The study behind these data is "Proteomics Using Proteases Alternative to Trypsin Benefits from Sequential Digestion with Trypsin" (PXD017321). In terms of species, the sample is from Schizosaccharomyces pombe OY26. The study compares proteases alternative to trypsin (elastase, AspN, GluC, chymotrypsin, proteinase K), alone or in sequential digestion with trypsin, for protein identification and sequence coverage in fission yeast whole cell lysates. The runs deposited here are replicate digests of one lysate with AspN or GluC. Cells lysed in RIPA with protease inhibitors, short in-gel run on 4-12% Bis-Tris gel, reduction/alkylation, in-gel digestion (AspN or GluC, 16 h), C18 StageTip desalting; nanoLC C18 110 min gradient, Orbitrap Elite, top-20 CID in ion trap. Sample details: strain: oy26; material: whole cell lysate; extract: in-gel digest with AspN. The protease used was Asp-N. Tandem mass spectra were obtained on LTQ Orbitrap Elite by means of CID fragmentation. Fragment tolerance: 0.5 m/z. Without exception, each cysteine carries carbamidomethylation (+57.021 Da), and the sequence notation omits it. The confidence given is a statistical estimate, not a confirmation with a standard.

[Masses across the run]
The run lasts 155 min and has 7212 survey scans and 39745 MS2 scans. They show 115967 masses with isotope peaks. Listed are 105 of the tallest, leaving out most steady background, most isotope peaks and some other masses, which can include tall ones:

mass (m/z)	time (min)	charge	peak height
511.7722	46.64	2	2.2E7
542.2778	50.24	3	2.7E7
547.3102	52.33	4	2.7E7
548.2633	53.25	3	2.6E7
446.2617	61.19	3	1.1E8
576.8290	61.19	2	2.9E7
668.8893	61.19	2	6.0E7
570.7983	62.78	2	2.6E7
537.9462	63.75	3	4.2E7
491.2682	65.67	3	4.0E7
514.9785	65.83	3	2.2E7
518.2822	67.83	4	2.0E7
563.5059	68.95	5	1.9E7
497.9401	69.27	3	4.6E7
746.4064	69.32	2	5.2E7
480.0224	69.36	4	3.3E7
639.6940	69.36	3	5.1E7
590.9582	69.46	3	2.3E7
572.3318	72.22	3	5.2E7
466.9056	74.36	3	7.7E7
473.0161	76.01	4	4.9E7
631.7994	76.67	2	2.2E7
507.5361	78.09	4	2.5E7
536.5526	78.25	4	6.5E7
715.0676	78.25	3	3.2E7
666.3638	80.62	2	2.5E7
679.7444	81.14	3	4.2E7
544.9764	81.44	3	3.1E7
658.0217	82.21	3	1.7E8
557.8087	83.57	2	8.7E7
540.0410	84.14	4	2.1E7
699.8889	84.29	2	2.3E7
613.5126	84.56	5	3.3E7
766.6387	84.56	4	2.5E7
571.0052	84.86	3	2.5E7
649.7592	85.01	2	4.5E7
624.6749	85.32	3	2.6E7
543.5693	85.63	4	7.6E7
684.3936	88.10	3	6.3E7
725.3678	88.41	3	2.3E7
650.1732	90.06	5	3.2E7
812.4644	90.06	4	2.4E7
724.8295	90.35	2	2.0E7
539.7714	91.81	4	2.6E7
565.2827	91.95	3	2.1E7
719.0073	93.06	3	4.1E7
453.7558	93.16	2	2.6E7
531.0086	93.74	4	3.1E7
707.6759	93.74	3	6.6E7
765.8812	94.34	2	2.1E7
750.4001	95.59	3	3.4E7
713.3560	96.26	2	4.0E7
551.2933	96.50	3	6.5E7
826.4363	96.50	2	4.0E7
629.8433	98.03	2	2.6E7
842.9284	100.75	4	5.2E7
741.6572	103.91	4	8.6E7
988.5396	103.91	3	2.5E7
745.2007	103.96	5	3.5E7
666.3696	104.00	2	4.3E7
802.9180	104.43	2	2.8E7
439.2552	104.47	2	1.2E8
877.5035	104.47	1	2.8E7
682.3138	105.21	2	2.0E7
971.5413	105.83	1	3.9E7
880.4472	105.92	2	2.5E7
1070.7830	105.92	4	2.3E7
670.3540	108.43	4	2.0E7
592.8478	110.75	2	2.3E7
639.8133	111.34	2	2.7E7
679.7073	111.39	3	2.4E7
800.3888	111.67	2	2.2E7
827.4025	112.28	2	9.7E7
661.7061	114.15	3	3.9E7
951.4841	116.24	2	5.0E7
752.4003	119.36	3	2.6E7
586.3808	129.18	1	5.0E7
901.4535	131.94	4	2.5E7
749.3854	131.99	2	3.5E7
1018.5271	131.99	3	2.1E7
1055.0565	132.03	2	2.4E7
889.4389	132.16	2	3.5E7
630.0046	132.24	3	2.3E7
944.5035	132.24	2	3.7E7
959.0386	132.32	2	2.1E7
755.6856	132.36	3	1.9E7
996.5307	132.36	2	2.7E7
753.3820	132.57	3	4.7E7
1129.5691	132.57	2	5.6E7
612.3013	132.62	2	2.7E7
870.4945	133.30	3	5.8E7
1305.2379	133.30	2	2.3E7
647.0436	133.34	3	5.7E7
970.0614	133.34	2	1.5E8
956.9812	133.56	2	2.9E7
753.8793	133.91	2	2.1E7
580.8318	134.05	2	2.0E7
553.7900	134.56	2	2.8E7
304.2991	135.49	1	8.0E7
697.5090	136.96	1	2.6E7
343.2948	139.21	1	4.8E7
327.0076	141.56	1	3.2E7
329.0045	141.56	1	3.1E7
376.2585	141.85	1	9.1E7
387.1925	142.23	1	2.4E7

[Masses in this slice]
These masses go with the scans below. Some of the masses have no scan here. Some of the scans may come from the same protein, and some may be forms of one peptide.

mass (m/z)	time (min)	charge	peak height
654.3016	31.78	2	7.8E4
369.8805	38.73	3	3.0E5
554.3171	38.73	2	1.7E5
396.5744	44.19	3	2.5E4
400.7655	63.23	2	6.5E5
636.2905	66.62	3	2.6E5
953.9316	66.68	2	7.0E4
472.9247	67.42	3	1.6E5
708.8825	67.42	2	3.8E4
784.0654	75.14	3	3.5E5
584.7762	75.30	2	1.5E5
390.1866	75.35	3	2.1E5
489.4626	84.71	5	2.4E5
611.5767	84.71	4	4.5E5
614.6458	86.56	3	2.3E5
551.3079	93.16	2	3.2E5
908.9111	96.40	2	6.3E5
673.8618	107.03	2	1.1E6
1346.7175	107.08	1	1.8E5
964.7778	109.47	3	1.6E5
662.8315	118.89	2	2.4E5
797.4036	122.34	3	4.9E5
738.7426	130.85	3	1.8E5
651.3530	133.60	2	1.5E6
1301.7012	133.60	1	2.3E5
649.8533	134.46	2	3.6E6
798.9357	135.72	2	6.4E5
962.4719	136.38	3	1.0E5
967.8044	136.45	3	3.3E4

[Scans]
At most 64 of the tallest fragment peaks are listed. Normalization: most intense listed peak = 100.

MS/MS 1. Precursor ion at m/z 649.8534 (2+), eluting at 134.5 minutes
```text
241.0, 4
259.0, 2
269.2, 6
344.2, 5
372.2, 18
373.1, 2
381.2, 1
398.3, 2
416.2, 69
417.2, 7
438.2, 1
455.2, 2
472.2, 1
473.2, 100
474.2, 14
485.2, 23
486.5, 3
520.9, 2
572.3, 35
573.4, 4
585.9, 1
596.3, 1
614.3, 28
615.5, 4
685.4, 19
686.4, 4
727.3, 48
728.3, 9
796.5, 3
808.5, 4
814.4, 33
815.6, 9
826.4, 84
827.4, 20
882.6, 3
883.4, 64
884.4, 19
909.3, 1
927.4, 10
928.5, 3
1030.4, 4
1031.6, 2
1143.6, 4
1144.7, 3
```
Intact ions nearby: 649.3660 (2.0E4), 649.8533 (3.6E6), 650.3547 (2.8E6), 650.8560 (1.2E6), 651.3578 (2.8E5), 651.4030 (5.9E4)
Top candidate: [+42.0106]-SELIELVGFLH (0.99)
Protein: Protein HGH1 homolog (hgh1, Q10498)
Identified fragments:
- 269.2: y2
- 416.2: y3
- 473.2: y4
- 572.3: y5
- 685.4: y6
- 814.4: y7
- 927.4: y8
- 520.9: y9 2+
- 259.0: b2
- 372.2: b3
- 485.2: b4
- 614.3: b5
- 727.3: b6
- 826.4: b7
- 883.4: b8
- 1030.4: b9
- 1143.6: b10
- 455.2: y4-H2O
- 796.5: y7-H2O
- 241.0: b2-H2O
- 596.3: b5-H2O
- 808.5: b7-H2O
- 344.2: a3
- 373.1: b3 isotope
- 417.2: y3 isotope
- 474.2: y4 isotope
- 573.4: y5 isotope
- 615.5: b5 isotope
- 686.4: y6 isotope
- 728.3: b6 isotope
- 815.6: y7 isotope
- 827.4: b7 isotope
- 884.4: b8 isotope
- 928.5: y8 isotope
- 1031.6: b9 isotope
- 1144.7: b10 isotope

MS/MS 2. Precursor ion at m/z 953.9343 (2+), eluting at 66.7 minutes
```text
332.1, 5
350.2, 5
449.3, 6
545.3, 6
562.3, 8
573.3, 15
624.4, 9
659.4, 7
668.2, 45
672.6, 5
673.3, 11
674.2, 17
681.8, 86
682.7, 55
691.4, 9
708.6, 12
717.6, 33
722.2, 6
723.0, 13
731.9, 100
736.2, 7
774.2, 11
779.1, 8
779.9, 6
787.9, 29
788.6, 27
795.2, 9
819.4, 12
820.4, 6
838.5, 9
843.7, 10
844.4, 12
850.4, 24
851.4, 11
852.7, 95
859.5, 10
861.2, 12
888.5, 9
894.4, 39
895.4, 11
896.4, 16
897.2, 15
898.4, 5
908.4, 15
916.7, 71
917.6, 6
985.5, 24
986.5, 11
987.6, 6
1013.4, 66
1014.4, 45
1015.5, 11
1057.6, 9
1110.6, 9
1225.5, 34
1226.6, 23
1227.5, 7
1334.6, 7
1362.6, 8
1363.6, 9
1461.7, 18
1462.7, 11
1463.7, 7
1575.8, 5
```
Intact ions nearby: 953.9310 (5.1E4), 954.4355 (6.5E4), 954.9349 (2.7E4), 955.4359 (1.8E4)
Top candidate: DRTAEYNYPDHVIEQG (0.99)
Protein: Translation initiation factor rli1 (rli1, O60102)
Identified fragments:
- 894.4: y8
- 1057.6: y9
- 668.2: y11 2+
- 896.4: y15 2+
- 573.3: b5
- 736.2: b6
- 850.4: b7
- 1013.4: b8
- 1110.6: b9
- 1225.5: b10
- 1362.6: b11
- 681.8: b11 2+
- 1461.7: b12
- 787.9: b13 2+
- 852.7: b14 2+
- 916.7: b15 2+
- 985.5: a8
- 851.4: b7 isotope
- 895.4: y8 isotope
- 1014.4: b8 isotope
- 1226.6: b10 isotope
- 1462.7: b12 isotope

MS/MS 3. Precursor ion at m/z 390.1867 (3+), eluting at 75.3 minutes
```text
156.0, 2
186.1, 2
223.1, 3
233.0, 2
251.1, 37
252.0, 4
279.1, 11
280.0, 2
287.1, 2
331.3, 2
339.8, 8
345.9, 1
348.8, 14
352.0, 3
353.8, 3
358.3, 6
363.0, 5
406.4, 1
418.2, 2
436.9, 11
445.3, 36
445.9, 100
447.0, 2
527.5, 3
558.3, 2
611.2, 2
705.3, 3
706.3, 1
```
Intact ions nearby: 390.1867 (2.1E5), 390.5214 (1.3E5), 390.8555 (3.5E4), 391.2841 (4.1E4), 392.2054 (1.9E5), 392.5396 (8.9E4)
Top candidate: DYGKFLSAMH (0.99)
Protein: 26S proteasome regulatory subunit rpn10 (rpn10, O94444)
Identified fragments:
- 287.1: y2
- 358.3: y3
- 445.3: y4
- 223.1: y4 2+
- 558.3: y5
- 705.3: y6
- 445.9: y8 2+
- 527.5: y9 2+
- 352.0: y9 3+
- 279.1: b2
- 611.2: b5
- 436.9: y8-H2O 2+
- 251.1: a2

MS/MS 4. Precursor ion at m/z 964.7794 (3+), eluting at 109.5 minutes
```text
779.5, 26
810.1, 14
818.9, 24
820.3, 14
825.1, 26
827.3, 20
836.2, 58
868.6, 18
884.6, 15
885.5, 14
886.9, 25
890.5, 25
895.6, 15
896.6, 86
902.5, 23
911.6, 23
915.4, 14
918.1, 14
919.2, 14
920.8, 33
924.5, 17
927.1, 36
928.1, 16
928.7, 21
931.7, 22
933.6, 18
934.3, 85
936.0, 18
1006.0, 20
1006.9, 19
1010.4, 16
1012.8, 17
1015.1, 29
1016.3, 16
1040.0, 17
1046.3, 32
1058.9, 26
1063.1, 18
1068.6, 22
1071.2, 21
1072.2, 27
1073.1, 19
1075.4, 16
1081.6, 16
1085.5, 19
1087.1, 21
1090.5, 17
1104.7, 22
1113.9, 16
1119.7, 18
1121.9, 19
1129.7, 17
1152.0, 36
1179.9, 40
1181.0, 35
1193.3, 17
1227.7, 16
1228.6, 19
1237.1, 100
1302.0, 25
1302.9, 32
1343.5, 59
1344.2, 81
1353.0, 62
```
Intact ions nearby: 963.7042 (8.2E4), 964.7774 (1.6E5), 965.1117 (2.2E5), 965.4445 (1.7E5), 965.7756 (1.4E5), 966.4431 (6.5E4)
Top candidate: DTVHMIFNQKINDNPENMCGLMTIG (0.75) or something unlisted (0.25)
Protein: 26S proteasome regulatory subunit rpn10 (rpn10, O94444), if the peptide is right
Identified fragments:
- 836.2: b14 2+
- 884.6: b15 2+
- 1006.0: b17 2+
- 1152.0: b19 2+
- 1179.9: b20 2+
- 1302.0: b22 2+
- 1353.0: b23 2+

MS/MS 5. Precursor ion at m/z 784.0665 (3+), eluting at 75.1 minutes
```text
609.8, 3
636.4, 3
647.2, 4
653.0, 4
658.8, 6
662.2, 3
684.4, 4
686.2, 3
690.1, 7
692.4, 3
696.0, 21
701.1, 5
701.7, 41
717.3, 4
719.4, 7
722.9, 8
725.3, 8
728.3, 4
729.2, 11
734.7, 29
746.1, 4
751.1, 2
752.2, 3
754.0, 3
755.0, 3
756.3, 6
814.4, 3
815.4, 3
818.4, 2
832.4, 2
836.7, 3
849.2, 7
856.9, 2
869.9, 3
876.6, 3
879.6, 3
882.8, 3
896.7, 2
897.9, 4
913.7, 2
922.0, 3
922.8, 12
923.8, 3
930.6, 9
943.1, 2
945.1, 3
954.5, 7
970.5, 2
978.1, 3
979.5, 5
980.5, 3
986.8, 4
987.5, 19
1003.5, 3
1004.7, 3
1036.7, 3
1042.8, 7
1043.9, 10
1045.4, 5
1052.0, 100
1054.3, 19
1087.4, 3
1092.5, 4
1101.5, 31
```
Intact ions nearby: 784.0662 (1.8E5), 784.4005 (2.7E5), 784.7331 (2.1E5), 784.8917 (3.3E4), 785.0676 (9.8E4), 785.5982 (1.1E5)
Top candidate: DKTVSGLIKARANNNNFEEVM (0.99)
Protein: Translation initiation factor rli1 (rli1, O60102)
Identified fragments:
- 1054.3: y19 2+
- 814.4: b8
- 922.8: b17 2+
- 987.5: b18 2+
- 1052.0: b19 2+
- 701.7: b19 3+
- 1101.5: b20 2+
- 734.7: b20 3+ or b14 2+

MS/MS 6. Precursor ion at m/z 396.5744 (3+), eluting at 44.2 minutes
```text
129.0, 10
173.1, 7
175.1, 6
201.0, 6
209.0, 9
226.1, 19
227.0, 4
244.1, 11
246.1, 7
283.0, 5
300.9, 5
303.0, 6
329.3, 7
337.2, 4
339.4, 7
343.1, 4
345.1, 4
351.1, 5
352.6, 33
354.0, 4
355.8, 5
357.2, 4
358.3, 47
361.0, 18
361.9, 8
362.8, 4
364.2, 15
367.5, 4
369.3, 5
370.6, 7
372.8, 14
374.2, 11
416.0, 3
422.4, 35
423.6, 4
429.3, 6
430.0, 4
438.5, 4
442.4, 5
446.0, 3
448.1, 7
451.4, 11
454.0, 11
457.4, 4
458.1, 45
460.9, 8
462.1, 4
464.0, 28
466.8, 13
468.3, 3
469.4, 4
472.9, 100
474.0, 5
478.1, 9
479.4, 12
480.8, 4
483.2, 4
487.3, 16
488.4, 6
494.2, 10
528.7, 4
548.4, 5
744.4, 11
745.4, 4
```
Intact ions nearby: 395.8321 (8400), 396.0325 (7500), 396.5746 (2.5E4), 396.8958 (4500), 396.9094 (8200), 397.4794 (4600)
Top candidate: DKTVSGLIKAR (0.99)
Protein: Translation initiation factor rli1 (rli1, O60102)
Identified fragments:
- 175.1: y1
- 246.1: y2
- 374.2: y3
- 487.3: y4
- 329.3: y6 2+
- 744.4: y7
- 372.8: y7 2+
- 422.4: y8 2+
- 472.9: y9 2+
- 358.3: y10 3+
- 244.1: b2
- 345.1: b3
- 357.2: y3-NH3
- 226.1: b2-H2O
- 364.2: y7-NH3 2+ or y7-H2O 2+
- 488.4: y4 isotope
- 745.4: y7 isotope

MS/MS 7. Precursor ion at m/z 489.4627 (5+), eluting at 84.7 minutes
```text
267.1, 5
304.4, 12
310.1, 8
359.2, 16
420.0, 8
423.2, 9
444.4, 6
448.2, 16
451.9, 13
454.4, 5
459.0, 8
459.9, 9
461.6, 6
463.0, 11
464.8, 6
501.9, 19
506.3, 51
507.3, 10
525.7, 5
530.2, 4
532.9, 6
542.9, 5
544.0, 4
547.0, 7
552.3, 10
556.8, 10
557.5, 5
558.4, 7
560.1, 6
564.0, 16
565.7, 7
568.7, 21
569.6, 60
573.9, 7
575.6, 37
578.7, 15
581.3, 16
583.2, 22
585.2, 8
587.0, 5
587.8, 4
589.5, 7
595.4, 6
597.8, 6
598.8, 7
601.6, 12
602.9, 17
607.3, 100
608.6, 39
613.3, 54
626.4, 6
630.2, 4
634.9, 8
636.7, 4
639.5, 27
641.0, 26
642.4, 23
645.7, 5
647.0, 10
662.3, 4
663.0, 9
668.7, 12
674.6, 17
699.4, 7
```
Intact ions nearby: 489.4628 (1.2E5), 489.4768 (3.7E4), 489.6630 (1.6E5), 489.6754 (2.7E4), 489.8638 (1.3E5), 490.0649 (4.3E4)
Top candidate: DGHIPTENLRFRSEALTFRLA (0.99)
Protein: Translation initiation factor rli1 (rli1, O60102)
Identified fragments:
- 359.2: y3
- 506.3: y4
- 607.3: y5
- 304.4: y5 2+
- 608.6: y15 3+
- 310.1: b3
- 423.2: b4
- 641.0: b11 2+
- 575.6: b15 3+
- 613.3: b16 3+
- 507.3: y4 isotope

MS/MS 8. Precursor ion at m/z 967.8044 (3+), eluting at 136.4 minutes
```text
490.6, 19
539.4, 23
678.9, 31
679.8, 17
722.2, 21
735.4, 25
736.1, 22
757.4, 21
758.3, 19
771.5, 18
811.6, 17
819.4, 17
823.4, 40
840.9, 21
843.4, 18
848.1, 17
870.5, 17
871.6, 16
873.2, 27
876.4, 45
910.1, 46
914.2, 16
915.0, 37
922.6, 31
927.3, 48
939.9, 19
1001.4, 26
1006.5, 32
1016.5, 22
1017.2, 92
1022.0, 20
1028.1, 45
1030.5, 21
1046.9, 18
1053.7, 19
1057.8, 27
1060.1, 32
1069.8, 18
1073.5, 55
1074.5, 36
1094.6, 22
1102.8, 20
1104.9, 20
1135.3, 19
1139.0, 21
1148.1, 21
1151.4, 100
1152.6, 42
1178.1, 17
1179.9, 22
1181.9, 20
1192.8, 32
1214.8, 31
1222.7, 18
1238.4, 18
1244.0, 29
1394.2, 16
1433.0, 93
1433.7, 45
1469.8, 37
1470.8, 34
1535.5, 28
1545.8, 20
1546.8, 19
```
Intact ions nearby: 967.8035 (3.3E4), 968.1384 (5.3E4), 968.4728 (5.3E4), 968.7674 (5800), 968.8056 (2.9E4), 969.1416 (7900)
Top candidate: DEEGINVLPYLLLPLAGPEELSEEDM[+15.9949] (0.90)
Protein: Protein HGH1 homolog (hgh1, Q10498)
Identified fragments:
- 539.4: y4
- 1094.6: y9
- 1151.4: y10
- 1222.7: y11
- 1433.0: y13
- 1545.8: y14
- 757.4: b7
- 870.5: b8
- 1469.8: b13
- 735.4: b13 2+
- 840.9: b15 2+
- 876.4: b16 2+
- 1139.0: b21 2+
- 1152.6: y10 isotope
- 1470.8: b13 isotope
- 1546.8: y14 isotope

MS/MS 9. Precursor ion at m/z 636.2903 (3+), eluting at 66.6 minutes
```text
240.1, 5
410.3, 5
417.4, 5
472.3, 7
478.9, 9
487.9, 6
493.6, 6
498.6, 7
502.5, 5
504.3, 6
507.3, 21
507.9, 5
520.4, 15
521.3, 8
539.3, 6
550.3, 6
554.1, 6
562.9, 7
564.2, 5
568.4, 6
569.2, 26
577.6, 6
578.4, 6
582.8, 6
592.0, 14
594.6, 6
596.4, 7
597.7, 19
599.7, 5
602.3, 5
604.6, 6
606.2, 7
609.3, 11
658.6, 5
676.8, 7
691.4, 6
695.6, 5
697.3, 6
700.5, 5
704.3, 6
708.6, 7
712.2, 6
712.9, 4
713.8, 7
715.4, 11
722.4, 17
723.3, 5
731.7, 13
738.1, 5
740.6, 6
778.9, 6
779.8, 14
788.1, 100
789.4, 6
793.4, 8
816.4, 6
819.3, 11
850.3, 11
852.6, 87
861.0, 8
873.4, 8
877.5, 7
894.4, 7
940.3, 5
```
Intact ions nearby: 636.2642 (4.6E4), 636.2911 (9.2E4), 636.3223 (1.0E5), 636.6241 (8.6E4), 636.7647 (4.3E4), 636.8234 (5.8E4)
Same neutral mass as scan 2, at another charge and at about the same time. The peaks in common include scan 2's b7, b13 2+, b14 2+ and y8.
Top candidate: DRTAEYNYPDHVIEQG (0.90)
Protein: Translation initiation factor rli1 (rli1, O60102)
Identified fragments:
- 894.4: y8
- 850.3: b7
- 507.3: b8 2+
- 731.7: b12 2+
- 788.1: b13 2+
- 852.6: b14 2+
- 520.4: y9-H2O 2+
- 722.4: b12-H2O 2+

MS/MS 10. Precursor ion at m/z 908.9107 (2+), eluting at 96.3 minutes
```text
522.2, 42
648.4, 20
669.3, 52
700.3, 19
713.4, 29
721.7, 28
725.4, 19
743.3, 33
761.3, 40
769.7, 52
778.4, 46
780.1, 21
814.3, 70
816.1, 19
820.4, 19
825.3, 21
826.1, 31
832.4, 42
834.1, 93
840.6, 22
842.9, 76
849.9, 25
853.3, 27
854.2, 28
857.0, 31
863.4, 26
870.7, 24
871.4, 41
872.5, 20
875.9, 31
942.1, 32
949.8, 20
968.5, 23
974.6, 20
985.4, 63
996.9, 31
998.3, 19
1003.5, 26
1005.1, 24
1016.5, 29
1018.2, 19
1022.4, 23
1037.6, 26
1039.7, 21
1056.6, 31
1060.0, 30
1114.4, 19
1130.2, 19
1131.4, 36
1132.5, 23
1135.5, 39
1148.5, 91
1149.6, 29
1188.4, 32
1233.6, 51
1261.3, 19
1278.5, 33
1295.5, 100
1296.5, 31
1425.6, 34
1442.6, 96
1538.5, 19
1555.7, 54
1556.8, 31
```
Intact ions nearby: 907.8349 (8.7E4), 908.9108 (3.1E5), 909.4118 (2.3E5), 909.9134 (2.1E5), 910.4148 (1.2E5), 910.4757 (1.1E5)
Top candidate: DQEQKNAGNYFFLEN (0.99)
Protein: Translation initiation factor rli1 (rli1, O60102)
Identified fragments:
- 522.2: y4
- 669.3: y5
- 832.4: y6
- 1003.5: y8
- 1188.4: y10
- 743.3: b6
- 814.3: b7
- 871.4: b8
- 985.4: b9
- 1148.5: b10
- 1295.5: b11
- 648.4: b11 2+
- 1442.6: b12
- 1555.7: b13
- 725.4: b6-H2O
- 853.3: b8-H2O
- 778.4: b13 2+ or y13-H2O 2+
- 872.5: b8 isotope
- 1149.6: b10 isotope
- 1296.5: b11 isotope
- 1556.8: b13 isotope

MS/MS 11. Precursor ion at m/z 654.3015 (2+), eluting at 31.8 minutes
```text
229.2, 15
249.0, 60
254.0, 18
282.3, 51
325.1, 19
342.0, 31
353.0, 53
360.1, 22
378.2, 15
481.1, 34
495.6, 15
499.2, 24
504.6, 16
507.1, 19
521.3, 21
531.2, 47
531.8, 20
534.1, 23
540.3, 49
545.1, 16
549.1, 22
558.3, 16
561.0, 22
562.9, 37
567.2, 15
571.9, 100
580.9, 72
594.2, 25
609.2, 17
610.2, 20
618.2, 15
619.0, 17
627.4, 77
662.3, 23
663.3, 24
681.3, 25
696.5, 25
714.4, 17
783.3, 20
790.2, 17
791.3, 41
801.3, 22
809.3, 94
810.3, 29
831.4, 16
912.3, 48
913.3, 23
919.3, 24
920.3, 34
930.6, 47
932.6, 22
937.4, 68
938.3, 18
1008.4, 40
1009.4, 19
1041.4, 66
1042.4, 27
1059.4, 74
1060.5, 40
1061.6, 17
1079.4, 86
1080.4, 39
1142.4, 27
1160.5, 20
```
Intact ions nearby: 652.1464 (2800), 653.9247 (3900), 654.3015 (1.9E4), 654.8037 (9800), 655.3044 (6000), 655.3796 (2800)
Top candidate: EVAAQKSSEETE (0.99)
Protein: 26S proteasome regulatory subunit rpn10 (rpn10, O94444)
Identified fragments:
- 249.0: y2
- 378.2: y3
- 507.1: y4
- 594.2: y5
- 681.3: y6
- 809.3: y7
- 937.4: y8
- 1008.4: y9
- 504.6: y9 2+
- 1079.4: y10
- 540.3: y10 2+
- 229.2: b2
- 499.2: b5
- 627.4: b6
- 714.4: b7
- 801.3: b8
- 1059.4: b10
- 1160.5: b11
- 360.1: y3-H2O
- 919.3: y8-H2O
- 353.0: b4-H2O
- 481.1: b5-H2O
- 609.2: b6-H2O
- 610.2: b6-NH3
- 783.3: b8-H2O
- 1041.4: b10-H2O
- 1142.4: b11-H2O
- 580.9: b11 2+ or y11-H2O 2+
- 810.3: y7 isotope
- 938.3: y8 isotope
- 1009.4: y9 isotope
- 1060.5: b10 isotope
- 1080.4: y10 isotope

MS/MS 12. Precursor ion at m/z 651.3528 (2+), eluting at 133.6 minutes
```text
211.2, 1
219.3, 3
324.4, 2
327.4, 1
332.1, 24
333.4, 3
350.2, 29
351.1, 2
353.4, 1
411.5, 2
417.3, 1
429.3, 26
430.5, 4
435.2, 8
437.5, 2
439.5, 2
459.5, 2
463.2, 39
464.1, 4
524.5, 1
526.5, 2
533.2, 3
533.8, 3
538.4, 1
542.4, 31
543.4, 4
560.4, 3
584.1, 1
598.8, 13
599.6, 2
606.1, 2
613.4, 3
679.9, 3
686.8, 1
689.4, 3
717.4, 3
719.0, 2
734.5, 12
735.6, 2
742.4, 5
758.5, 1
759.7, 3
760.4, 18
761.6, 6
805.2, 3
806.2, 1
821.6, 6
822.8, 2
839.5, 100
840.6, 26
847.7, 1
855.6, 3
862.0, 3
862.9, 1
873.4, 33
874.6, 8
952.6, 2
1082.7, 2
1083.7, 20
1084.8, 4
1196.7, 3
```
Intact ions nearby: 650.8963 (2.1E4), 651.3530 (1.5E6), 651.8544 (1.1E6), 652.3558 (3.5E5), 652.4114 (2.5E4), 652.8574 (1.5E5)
Top candidate: DSFIPEALPILS (0.99)
Protein: Armadillo repeat protein involved in nucleocytoplasmic transport Syo2 (syo2, Q9P7W7)
Identified fragments:
- 219.3: y2
- 429.3: y4
- 542.4: y5
- 613.4: y6
- 839.5: y8
- 952.6: y9
- 350.2: b3
- 463.2: b4
- 560.4: b5
- 689.4: b6
- 760.4: b7
- 873.4: b8
- 1083.7: b10
- 1196.7: b11
- 821.6: y8-H2O
- 332.1: b3-H2O
- 435.2: a4
- 351.1: b3 isotope
- 464.1: b4 isotope
- 543.4: y5 isotope
- 761.6: b7 isotope
- 822.8: y8-H2O isotope
- 840.6: y8 isotope
- 1084.8: b10 isotope

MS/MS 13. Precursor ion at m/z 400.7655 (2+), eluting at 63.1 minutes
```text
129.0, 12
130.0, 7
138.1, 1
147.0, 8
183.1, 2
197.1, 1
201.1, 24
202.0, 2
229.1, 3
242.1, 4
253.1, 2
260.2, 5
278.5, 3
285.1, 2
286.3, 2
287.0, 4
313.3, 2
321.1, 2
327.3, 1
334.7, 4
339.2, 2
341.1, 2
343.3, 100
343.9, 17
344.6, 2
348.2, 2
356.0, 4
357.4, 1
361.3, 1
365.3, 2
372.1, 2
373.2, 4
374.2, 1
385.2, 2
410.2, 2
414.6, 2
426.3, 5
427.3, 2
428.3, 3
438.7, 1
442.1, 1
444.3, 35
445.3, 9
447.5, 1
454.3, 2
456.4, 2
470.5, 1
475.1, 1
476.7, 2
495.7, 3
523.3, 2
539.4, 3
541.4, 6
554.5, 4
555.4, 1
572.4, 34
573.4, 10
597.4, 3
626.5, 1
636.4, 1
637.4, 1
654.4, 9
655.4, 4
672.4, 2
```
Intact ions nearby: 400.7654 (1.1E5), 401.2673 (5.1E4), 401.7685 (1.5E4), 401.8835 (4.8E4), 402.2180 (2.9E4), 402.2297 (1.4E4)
Top candidate: DLKALLK (0.99)
Protein: Protein HGH1 homolog (hgh1, Q10498)
Identified fragments:
- 147.0: y1
- 260.2: y2
- 373.2: y3
- 444.3: y4
- 572.4: y5
- 343.3: y6 2+
- 229.1: b2
- 428.3: b4
- 541.4: b5
- 654.4: b6
- 129.0: y1-H2O
- 242.1: y2-H2O
- 426.3: y4-H2O
- 554.5: y5-H2O
- 201.1: a2
- 374.2: y3 isotope
- 445.3: y4 isotope
- 573.4: y5 isotope
- 655.4: b6 isotope

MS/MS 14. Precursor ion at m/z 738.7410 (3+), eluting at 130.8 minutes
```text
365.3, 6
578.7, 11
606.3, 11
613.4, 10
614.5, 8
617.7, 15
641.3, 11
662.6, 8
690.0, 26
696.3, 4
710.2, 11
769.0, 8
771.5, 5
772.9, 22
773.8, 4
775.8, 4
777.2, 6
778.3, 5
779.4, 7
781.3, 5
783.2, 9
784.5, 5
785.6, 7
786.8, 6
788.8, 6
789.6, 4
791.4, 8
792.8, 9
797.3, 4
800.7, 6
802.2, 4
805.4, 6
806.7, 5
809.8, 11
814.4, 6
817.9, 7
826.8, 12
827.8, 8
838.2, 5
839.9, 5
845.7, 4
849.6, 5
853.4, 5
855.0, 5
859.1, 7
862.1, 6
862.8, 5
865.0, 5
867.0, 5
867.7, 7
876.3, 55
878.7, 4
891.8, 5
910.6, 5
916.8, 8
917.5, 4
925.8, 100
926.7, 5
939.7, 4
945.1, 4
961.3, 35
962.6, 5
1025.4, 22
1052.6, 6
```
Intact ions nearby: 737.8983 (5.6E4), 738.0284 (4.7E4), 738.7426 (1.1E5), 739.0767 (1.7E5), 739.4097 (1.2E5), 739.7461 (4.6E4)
Top candidate: DERVLPSIGNEILKSVVAQF (0.99)
Protein: Prohibitin-1 (phb1, Q9P7H3)
Identified fragments:
- 613.4: b5
- 797.3: b7
- 910.6: b8
- 606.3: b11 2+
- 662.6: b12 2+
- 783.2: b14 2+
- 826.8: b15 2+
- 876.3: b16 2+
- 925.8: b17 2+
- 617.7: b17 3+
- 961.3: b18 2+
- 641.3: b18 3+
- 1025.4: b19 2+
- 779.4: b7-H2O

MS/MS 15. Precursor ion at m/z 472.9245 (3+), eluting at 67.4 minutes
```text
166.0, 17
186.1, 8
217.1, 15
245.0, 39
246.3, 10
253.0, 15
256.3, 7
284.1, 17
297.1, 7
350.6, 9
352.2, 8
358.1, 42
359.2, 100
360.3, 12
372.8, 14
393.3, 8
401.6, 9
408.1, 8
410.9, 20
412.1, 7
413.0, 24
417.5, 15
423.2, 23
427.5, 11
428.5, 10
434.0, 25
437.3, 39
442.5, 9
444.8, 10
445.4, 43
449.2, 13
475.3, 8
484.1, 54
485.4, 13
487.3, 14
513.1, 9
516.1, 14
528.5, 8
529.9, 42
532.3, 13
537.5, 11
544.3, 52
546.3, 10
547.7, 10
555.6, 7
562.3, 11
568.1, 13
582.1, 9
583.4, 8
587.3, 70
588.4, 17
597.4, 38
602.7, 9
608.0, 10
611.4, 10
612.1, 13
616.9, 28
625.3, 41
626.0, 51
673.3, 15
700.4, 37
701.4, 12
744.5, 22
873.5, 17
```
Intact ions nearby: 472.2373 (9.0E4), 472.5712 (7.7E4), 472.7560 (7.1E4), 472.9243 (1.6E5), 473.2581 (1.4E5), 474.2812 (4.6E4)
Top candidate: DRVILFEGQPSR (0.99)
Protein: Translation initiation factor rli1 (rli1, O60102)
Identified fragments:
- 359.2: y3
- 487.3: y4
- 544.3: y5
- 673.3: y6
- 410.9: y7 2+
- 186.1: b3 2+
- 597.4: b5
- 744.5: b6
- 372.8: b6 2+
- 873.5: b7
- 437.3: b7 2+
- 529.9: b9 2+
- 360.3: y3 isotope

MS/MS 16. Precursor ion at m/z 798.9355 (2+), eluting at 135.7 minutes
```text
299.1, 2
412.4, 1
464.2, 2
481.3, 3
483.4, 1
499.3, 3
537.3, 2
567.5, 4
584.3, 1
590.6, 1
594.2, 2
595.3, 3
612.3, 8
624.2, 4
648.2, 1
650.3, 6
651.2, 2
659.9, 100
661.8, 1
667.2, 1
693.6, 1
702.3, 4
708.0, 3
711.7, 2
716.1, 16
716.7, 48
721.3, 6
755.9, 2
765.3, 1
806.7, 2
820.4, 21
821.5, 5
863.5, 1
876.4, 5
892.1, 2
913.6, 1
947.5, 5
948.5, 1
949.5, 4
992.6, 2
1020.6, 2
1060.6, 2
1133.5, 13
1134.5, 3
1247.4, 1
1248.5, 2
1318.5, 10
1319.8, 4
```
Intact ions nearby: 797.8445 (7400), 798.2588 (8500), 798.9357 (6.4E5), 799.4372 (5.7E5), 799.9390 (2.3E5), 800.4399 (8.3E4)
Top candidate: DPNPLLAVEALNAIF (0.99)
Protein: Armadillo repeat protein involved in nucleocytoplasmic transport Syo2 (syo2, Q9P7W7)
Identified fragments:
- 464.2: y4
- 876.4: y8
- 947.5: y9
- 537.3: b5
- 650.3: b6
- 721.3: b7
- 820.4: b8
- 949.5: b9
- 1133.5: b11
- 1318.5: b13
- 651.2: b6 isotope
- 821.5: b8 isotope
- 948.5: y9 isotope
- 1134.5: b11 isotope

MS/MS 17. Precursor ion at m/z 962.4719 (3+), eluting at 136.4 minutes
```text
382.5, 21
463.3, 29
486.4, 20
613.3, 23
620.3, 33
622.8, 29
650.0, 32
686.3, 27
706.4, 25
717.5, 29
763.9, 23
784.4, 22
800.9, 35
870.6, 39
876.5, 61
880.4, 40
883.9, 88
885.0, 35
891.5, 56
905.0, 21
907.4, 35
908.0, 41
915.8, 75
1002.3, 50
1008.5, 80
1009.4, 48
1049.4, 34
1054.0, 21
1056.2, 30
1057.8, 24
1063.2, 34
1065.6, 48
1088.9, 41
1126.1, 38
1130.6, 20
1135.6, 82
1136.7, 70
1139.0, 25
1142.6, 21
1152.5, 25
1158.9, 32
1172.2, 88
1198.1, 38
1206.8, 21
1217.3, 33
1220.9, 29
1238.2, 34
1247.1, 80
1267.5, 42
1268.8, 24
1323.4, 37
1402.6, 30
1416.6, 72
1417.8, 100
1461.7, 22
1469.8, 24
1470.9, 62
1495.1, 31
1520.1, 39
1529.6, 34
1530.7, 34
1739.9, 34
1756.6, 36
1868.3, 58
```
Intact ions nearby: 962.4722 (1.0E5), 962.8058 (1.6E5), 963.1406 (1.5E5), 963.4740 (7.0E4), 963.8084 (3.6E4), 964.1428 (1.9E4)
Relative to scan 8, the neutral mass is about 16.00 Da lighter. The peaks in common include scan 8's b8, b13, b16 2+ and b21 2+. Moved by the same mass: that scan's y10 to 1135.6, y11 to 1206.8, y13 to 1416.6, y14 to 1529.6.
Top candidate: DEEGINVLPYLLLPLAGPEELSEEDM (0.60) or something unlisted (0.40)
Protein: Protein HGH1 homolog (hgh1, Q10498), if the peptide is right
Identified fragments:
- 1135.6: y10
- 1206.8: y11
- 1416.6: y13
- 1529.6: y14
- 870.6: b8
- 1130.6: b10
- 1469.8: b13
- 784.4: b14 2+
- 876.5: b16 2+
- 905.0: b17 2+
- 1139.0: b21 2+
- 1247.1: b23 2+
- 1136.7: y10 isotope
- 1530.7: y14 isotope

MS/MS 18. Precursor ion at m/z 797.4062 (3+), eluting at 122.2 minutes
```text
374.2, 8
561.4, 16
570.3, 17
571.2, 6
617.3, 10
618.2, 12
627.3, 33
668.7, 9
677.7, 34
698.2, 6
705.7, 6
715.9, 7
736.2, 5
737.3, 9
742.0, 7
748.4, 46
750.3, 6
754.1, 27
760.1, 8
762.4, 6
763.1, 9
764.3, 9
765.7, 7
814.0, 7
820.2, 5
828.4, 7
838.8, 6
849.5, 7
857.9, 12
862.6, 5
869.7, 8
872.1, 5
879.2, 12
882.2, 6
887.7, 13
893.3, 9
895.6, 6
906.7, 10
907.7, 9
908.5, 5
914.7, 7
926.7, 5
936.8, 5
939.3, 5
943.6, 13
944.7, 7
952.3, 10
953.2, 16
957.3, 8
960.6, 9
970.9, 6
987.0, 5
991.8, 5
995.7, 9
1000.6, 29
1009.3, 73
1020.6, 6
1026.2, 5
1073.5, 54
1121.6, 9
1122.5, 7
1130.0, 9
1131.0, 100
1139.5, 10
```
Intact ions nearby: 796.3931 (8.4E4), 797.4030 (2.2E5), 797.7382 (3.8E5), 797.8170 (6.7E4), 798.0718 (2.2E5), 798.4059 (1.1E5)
Top candidate: DARCNPPQSLLTGMNTFLKNL (0.99)
Protein: Translation initiation factor rli1 (rli1, O60102)
Identified fragments:
- 374.2: y3
- 849.5: y7
- 887.7: y16 2+
- 939.3: b8
- 1139.5: b10
- 627.3: b11 2+
- 677.7: b12 2+
- 828.4: b15 2+
- 952.3: b17 2+
- 1009.3: b18 2+
- 1073.5: b19 2+
- 1130.0: b20 2+
- 754.1: b20 3+
- 943.6: b17-H2O 2+
- 570.3: b10 2+ or y10 2+

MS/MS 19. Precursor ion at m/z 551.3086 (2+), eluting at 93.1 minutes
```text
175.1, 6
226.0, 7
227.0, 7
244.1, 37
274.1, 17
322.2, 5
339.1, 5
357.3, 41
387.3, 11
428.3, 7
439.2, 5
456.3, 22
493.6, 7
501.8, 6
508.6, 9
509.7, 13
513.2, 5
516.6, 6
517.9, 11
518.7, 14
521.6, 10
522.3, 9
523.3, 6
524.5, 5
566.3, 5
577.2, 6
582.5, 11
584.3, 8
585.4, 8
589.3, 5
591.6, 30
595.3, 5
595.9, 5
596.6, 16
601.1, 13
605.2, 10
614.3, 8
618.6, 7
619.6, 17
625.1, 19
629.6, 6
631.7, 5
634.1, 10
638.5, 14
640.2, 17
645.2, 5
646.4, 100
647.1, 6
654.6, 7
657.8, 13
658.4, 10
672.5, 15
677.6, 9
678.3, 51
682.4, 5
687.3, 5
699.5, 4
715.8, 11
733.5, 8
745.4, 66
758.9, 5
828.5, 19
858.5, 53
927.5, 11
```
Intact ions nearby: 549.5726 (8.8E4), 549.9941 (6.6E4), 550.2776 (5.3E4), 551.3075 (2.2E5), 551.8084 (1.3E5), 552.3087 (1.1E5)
Top candidate: DQLVQMLVR (0.99)
Protein: Protein HGH1 homolog (hgh1, Q10498)
Identified fragments:
- 175.1: y1
- 274.1: y2
- 387.3: y3
- 646.4: y5
- 745.4: y6
- 858.5: y7
- 244.1: b2
- 357.3: b3
- 456.3: b4
- 584.3: b5
- 828.5: b7
- 927.5: b8
- 227.0: b2-NH3
- 439.2: b4-NH3
- 566.3: b5-H2O
- 428.3: a4
- 687.3: a6

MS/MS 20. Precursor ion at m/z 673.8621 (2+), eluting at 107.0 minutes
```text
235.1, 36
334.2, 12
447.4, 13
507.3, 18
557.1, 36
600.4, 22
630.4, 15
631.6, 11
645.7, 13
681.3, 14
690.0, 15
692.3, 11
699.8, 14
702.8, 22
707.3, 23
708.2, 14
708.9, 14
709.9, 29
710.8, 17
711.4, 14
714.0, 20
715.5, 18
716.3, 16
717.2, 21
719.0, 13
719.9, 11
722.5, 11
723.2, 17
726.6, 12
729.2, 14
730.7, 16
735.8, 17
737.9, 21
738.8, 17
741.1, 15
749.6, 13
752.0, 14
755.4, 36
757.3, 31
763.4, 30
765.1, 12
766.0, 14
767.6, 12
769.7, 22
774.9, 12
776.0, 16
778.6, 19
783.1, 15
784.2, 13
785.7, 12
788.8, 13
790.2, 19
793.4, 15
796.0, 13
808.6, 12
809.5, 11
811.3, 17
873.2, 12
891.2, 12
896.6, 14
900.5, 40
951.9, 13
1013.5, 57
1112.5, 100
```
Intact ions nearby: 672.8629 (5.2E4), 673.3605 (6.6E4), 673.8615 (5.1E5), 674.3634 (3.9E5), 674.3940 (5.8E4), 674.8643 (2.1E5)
Top candidate: [+42.0106]-SESLTRIAIVSE (0.90)
Protein: Translation initiation factor rli1 (rli1, O60102)
Identified fragments:
- 235.1: y2
- 334.2: y3
- 447.4: y4
- 900.5: b8
- 1013.5: b9
- 1112.5: b10
- 557.1: b10 2+
- 811.3: b7-H2O

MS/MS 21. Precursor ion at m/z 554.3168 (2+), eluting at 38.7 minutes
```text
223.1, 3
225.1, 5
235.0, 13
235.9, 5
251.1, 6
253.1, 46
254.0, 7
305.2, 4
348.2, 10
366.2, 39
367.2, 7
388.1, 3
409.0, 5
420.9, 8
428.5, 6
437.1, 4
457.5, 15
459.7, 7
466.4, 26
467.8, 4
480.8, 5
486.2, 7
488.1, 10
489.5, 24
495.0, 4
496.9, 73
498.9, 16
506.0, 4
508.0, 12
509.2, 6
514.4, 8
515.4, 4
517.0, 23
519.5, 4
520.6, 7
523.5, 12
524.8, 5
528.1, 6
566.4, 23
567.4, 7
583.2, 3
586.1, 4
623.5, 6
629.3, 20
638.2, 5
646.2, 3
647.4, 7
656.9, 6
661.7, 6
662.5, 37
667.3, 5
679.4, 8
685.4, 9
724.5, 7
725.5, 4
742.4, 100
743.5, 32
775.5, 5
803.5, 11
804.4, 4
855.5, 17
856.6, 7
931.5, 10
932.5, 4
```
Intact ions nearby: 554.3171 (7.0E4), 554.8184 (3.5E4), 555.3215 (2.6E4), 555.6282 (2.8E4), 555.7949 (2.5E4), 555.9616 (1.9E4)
Top candidate: DHIPRAIKTG (0.99)
Protein: Translation initiation factor rli1 (rli1, O60102)
Identified fragments:
- 305.2: y3
- 742.4: y7
- 855.5: y8
- 496.9: y9 2+
- 253.1: b2
- 366.2: b3
- 803.5: b7
- 931.5: b8
- 466.4: b8 2+
- 517.0: b9 2+
- 724.5: y7-H2O
- 235.0: b2-H2O
- 348.2: b3-H2O
- 225.1: a2
- 775.5: a7
- 367.2: b3 isotope
- 743.5: y7 isotope
- 804.4: b7 isotope
- 856.6: y8 isotope
- 932.5: b8 isotope

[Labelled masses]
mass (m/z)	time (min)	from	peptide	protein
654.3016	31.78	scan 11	EVAAQKSSEETE	rpn10
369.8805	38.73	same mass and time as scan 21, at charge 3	DHIPRAIKTG	rli1
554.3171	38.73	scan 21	DHIPRAIKTG	rli1
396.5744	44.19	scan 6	DKTVSGLIKAR	rli1
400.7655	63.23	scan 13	DLKALLK	hgh1
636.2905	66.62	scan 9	DRTAEYNYPDHVIEQG	rli1
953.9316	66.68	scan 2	DRTAEYNYPDHVIEQG	rli1
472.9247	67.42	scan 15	DRVILFEGQPSR	rli1
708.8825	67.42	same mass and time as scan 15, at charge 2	DRVILFEGQPSR	rli1
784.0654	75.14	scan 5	DKTVSGLIKARANNNNFEEVM	rli1
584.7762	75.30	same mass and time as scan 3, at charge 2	DYGKFLSAMH	rpn10
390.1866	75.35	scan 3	DYGKFLSAMH	rpn10
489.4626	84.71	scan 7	DGHIPTENLRFRSEALTFRLA	rli1
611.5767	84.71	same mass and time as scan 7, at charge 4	DGHIPTENLRFRSEALTFRLA	rli1
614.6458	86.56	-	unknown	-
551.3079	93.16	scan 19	DQLVQMLVR	hgh1
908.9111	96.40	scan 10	DQEQKNAGNYFFLEN	rli1
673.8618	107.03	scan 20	[+42.0106]-SESLTRIAIVSE	rli1
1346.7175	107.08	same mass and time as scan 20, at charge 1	[+42.0106]-SESLTRIAIVSE	rli1
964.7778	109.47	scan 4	DTVHMIFNQKINDNPENMCGLMTIG (uncertain)	rpn10, if the peptide is right
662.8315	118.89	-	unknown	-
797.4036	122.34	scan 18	DARCNPPQSLLTGMNTFLKNL	rli1
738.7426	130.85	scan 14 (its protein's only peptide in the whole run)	DERVLPSIGNEILKSVVAQF	phb1 (rests on one peptide)
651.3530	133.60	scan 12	DSFIPEALPILS	syo2
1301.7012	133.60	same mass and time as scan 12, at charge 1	DSFIPEALPILS	syo2
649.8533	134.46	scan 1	[+42.0106]-SELIELVGFLH	hgh1
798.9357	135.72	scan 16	DPNPLLAVEALNAIF	syo2
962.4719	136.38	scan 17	DEEGINVLPYLLLPLAGPEELSEEDM (uncertain)	hgh1, if the peptide is right
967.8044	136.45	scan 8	DEEGINVLPYLLLPLAGPEELSEEDM[+15.9949]	hgh1

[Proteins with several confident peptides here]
- Scans 1, 8, 13 and 19: 4 peptides of Protein HGH1 homolog (hgh1, Q10498). These scans cover residues 2-12, 50-56, 229-254 and 323-331 of its 356 residues. Scan 17 may belong here too.
- Scans 2, 5, 6, 7, 9, 10, 15, 18, 20 and 21: 9 peptides of Translation initiation factor rli1 (rli1, O60102). These scans cover residues 2-13, 174-204, 317-337, 346-361, 524-556 and 579-593 of its 593 residues.
- Scans 3 and 11: 2 peptides of 26S proteasome regulatory subunit rpn10 (rpn10, O94444). These scans cover residues 68-77 and 226-237 of its 243 residues. Scan 4 may belong here too.
- Scans 12 and 16: 2 peptides of Armadillo repeat protein involved in nucleocytoplasmic transport Syo2 (syo2, Q9P7W7). These scans cover residues 286-297 and 580-594 of its 664 residues.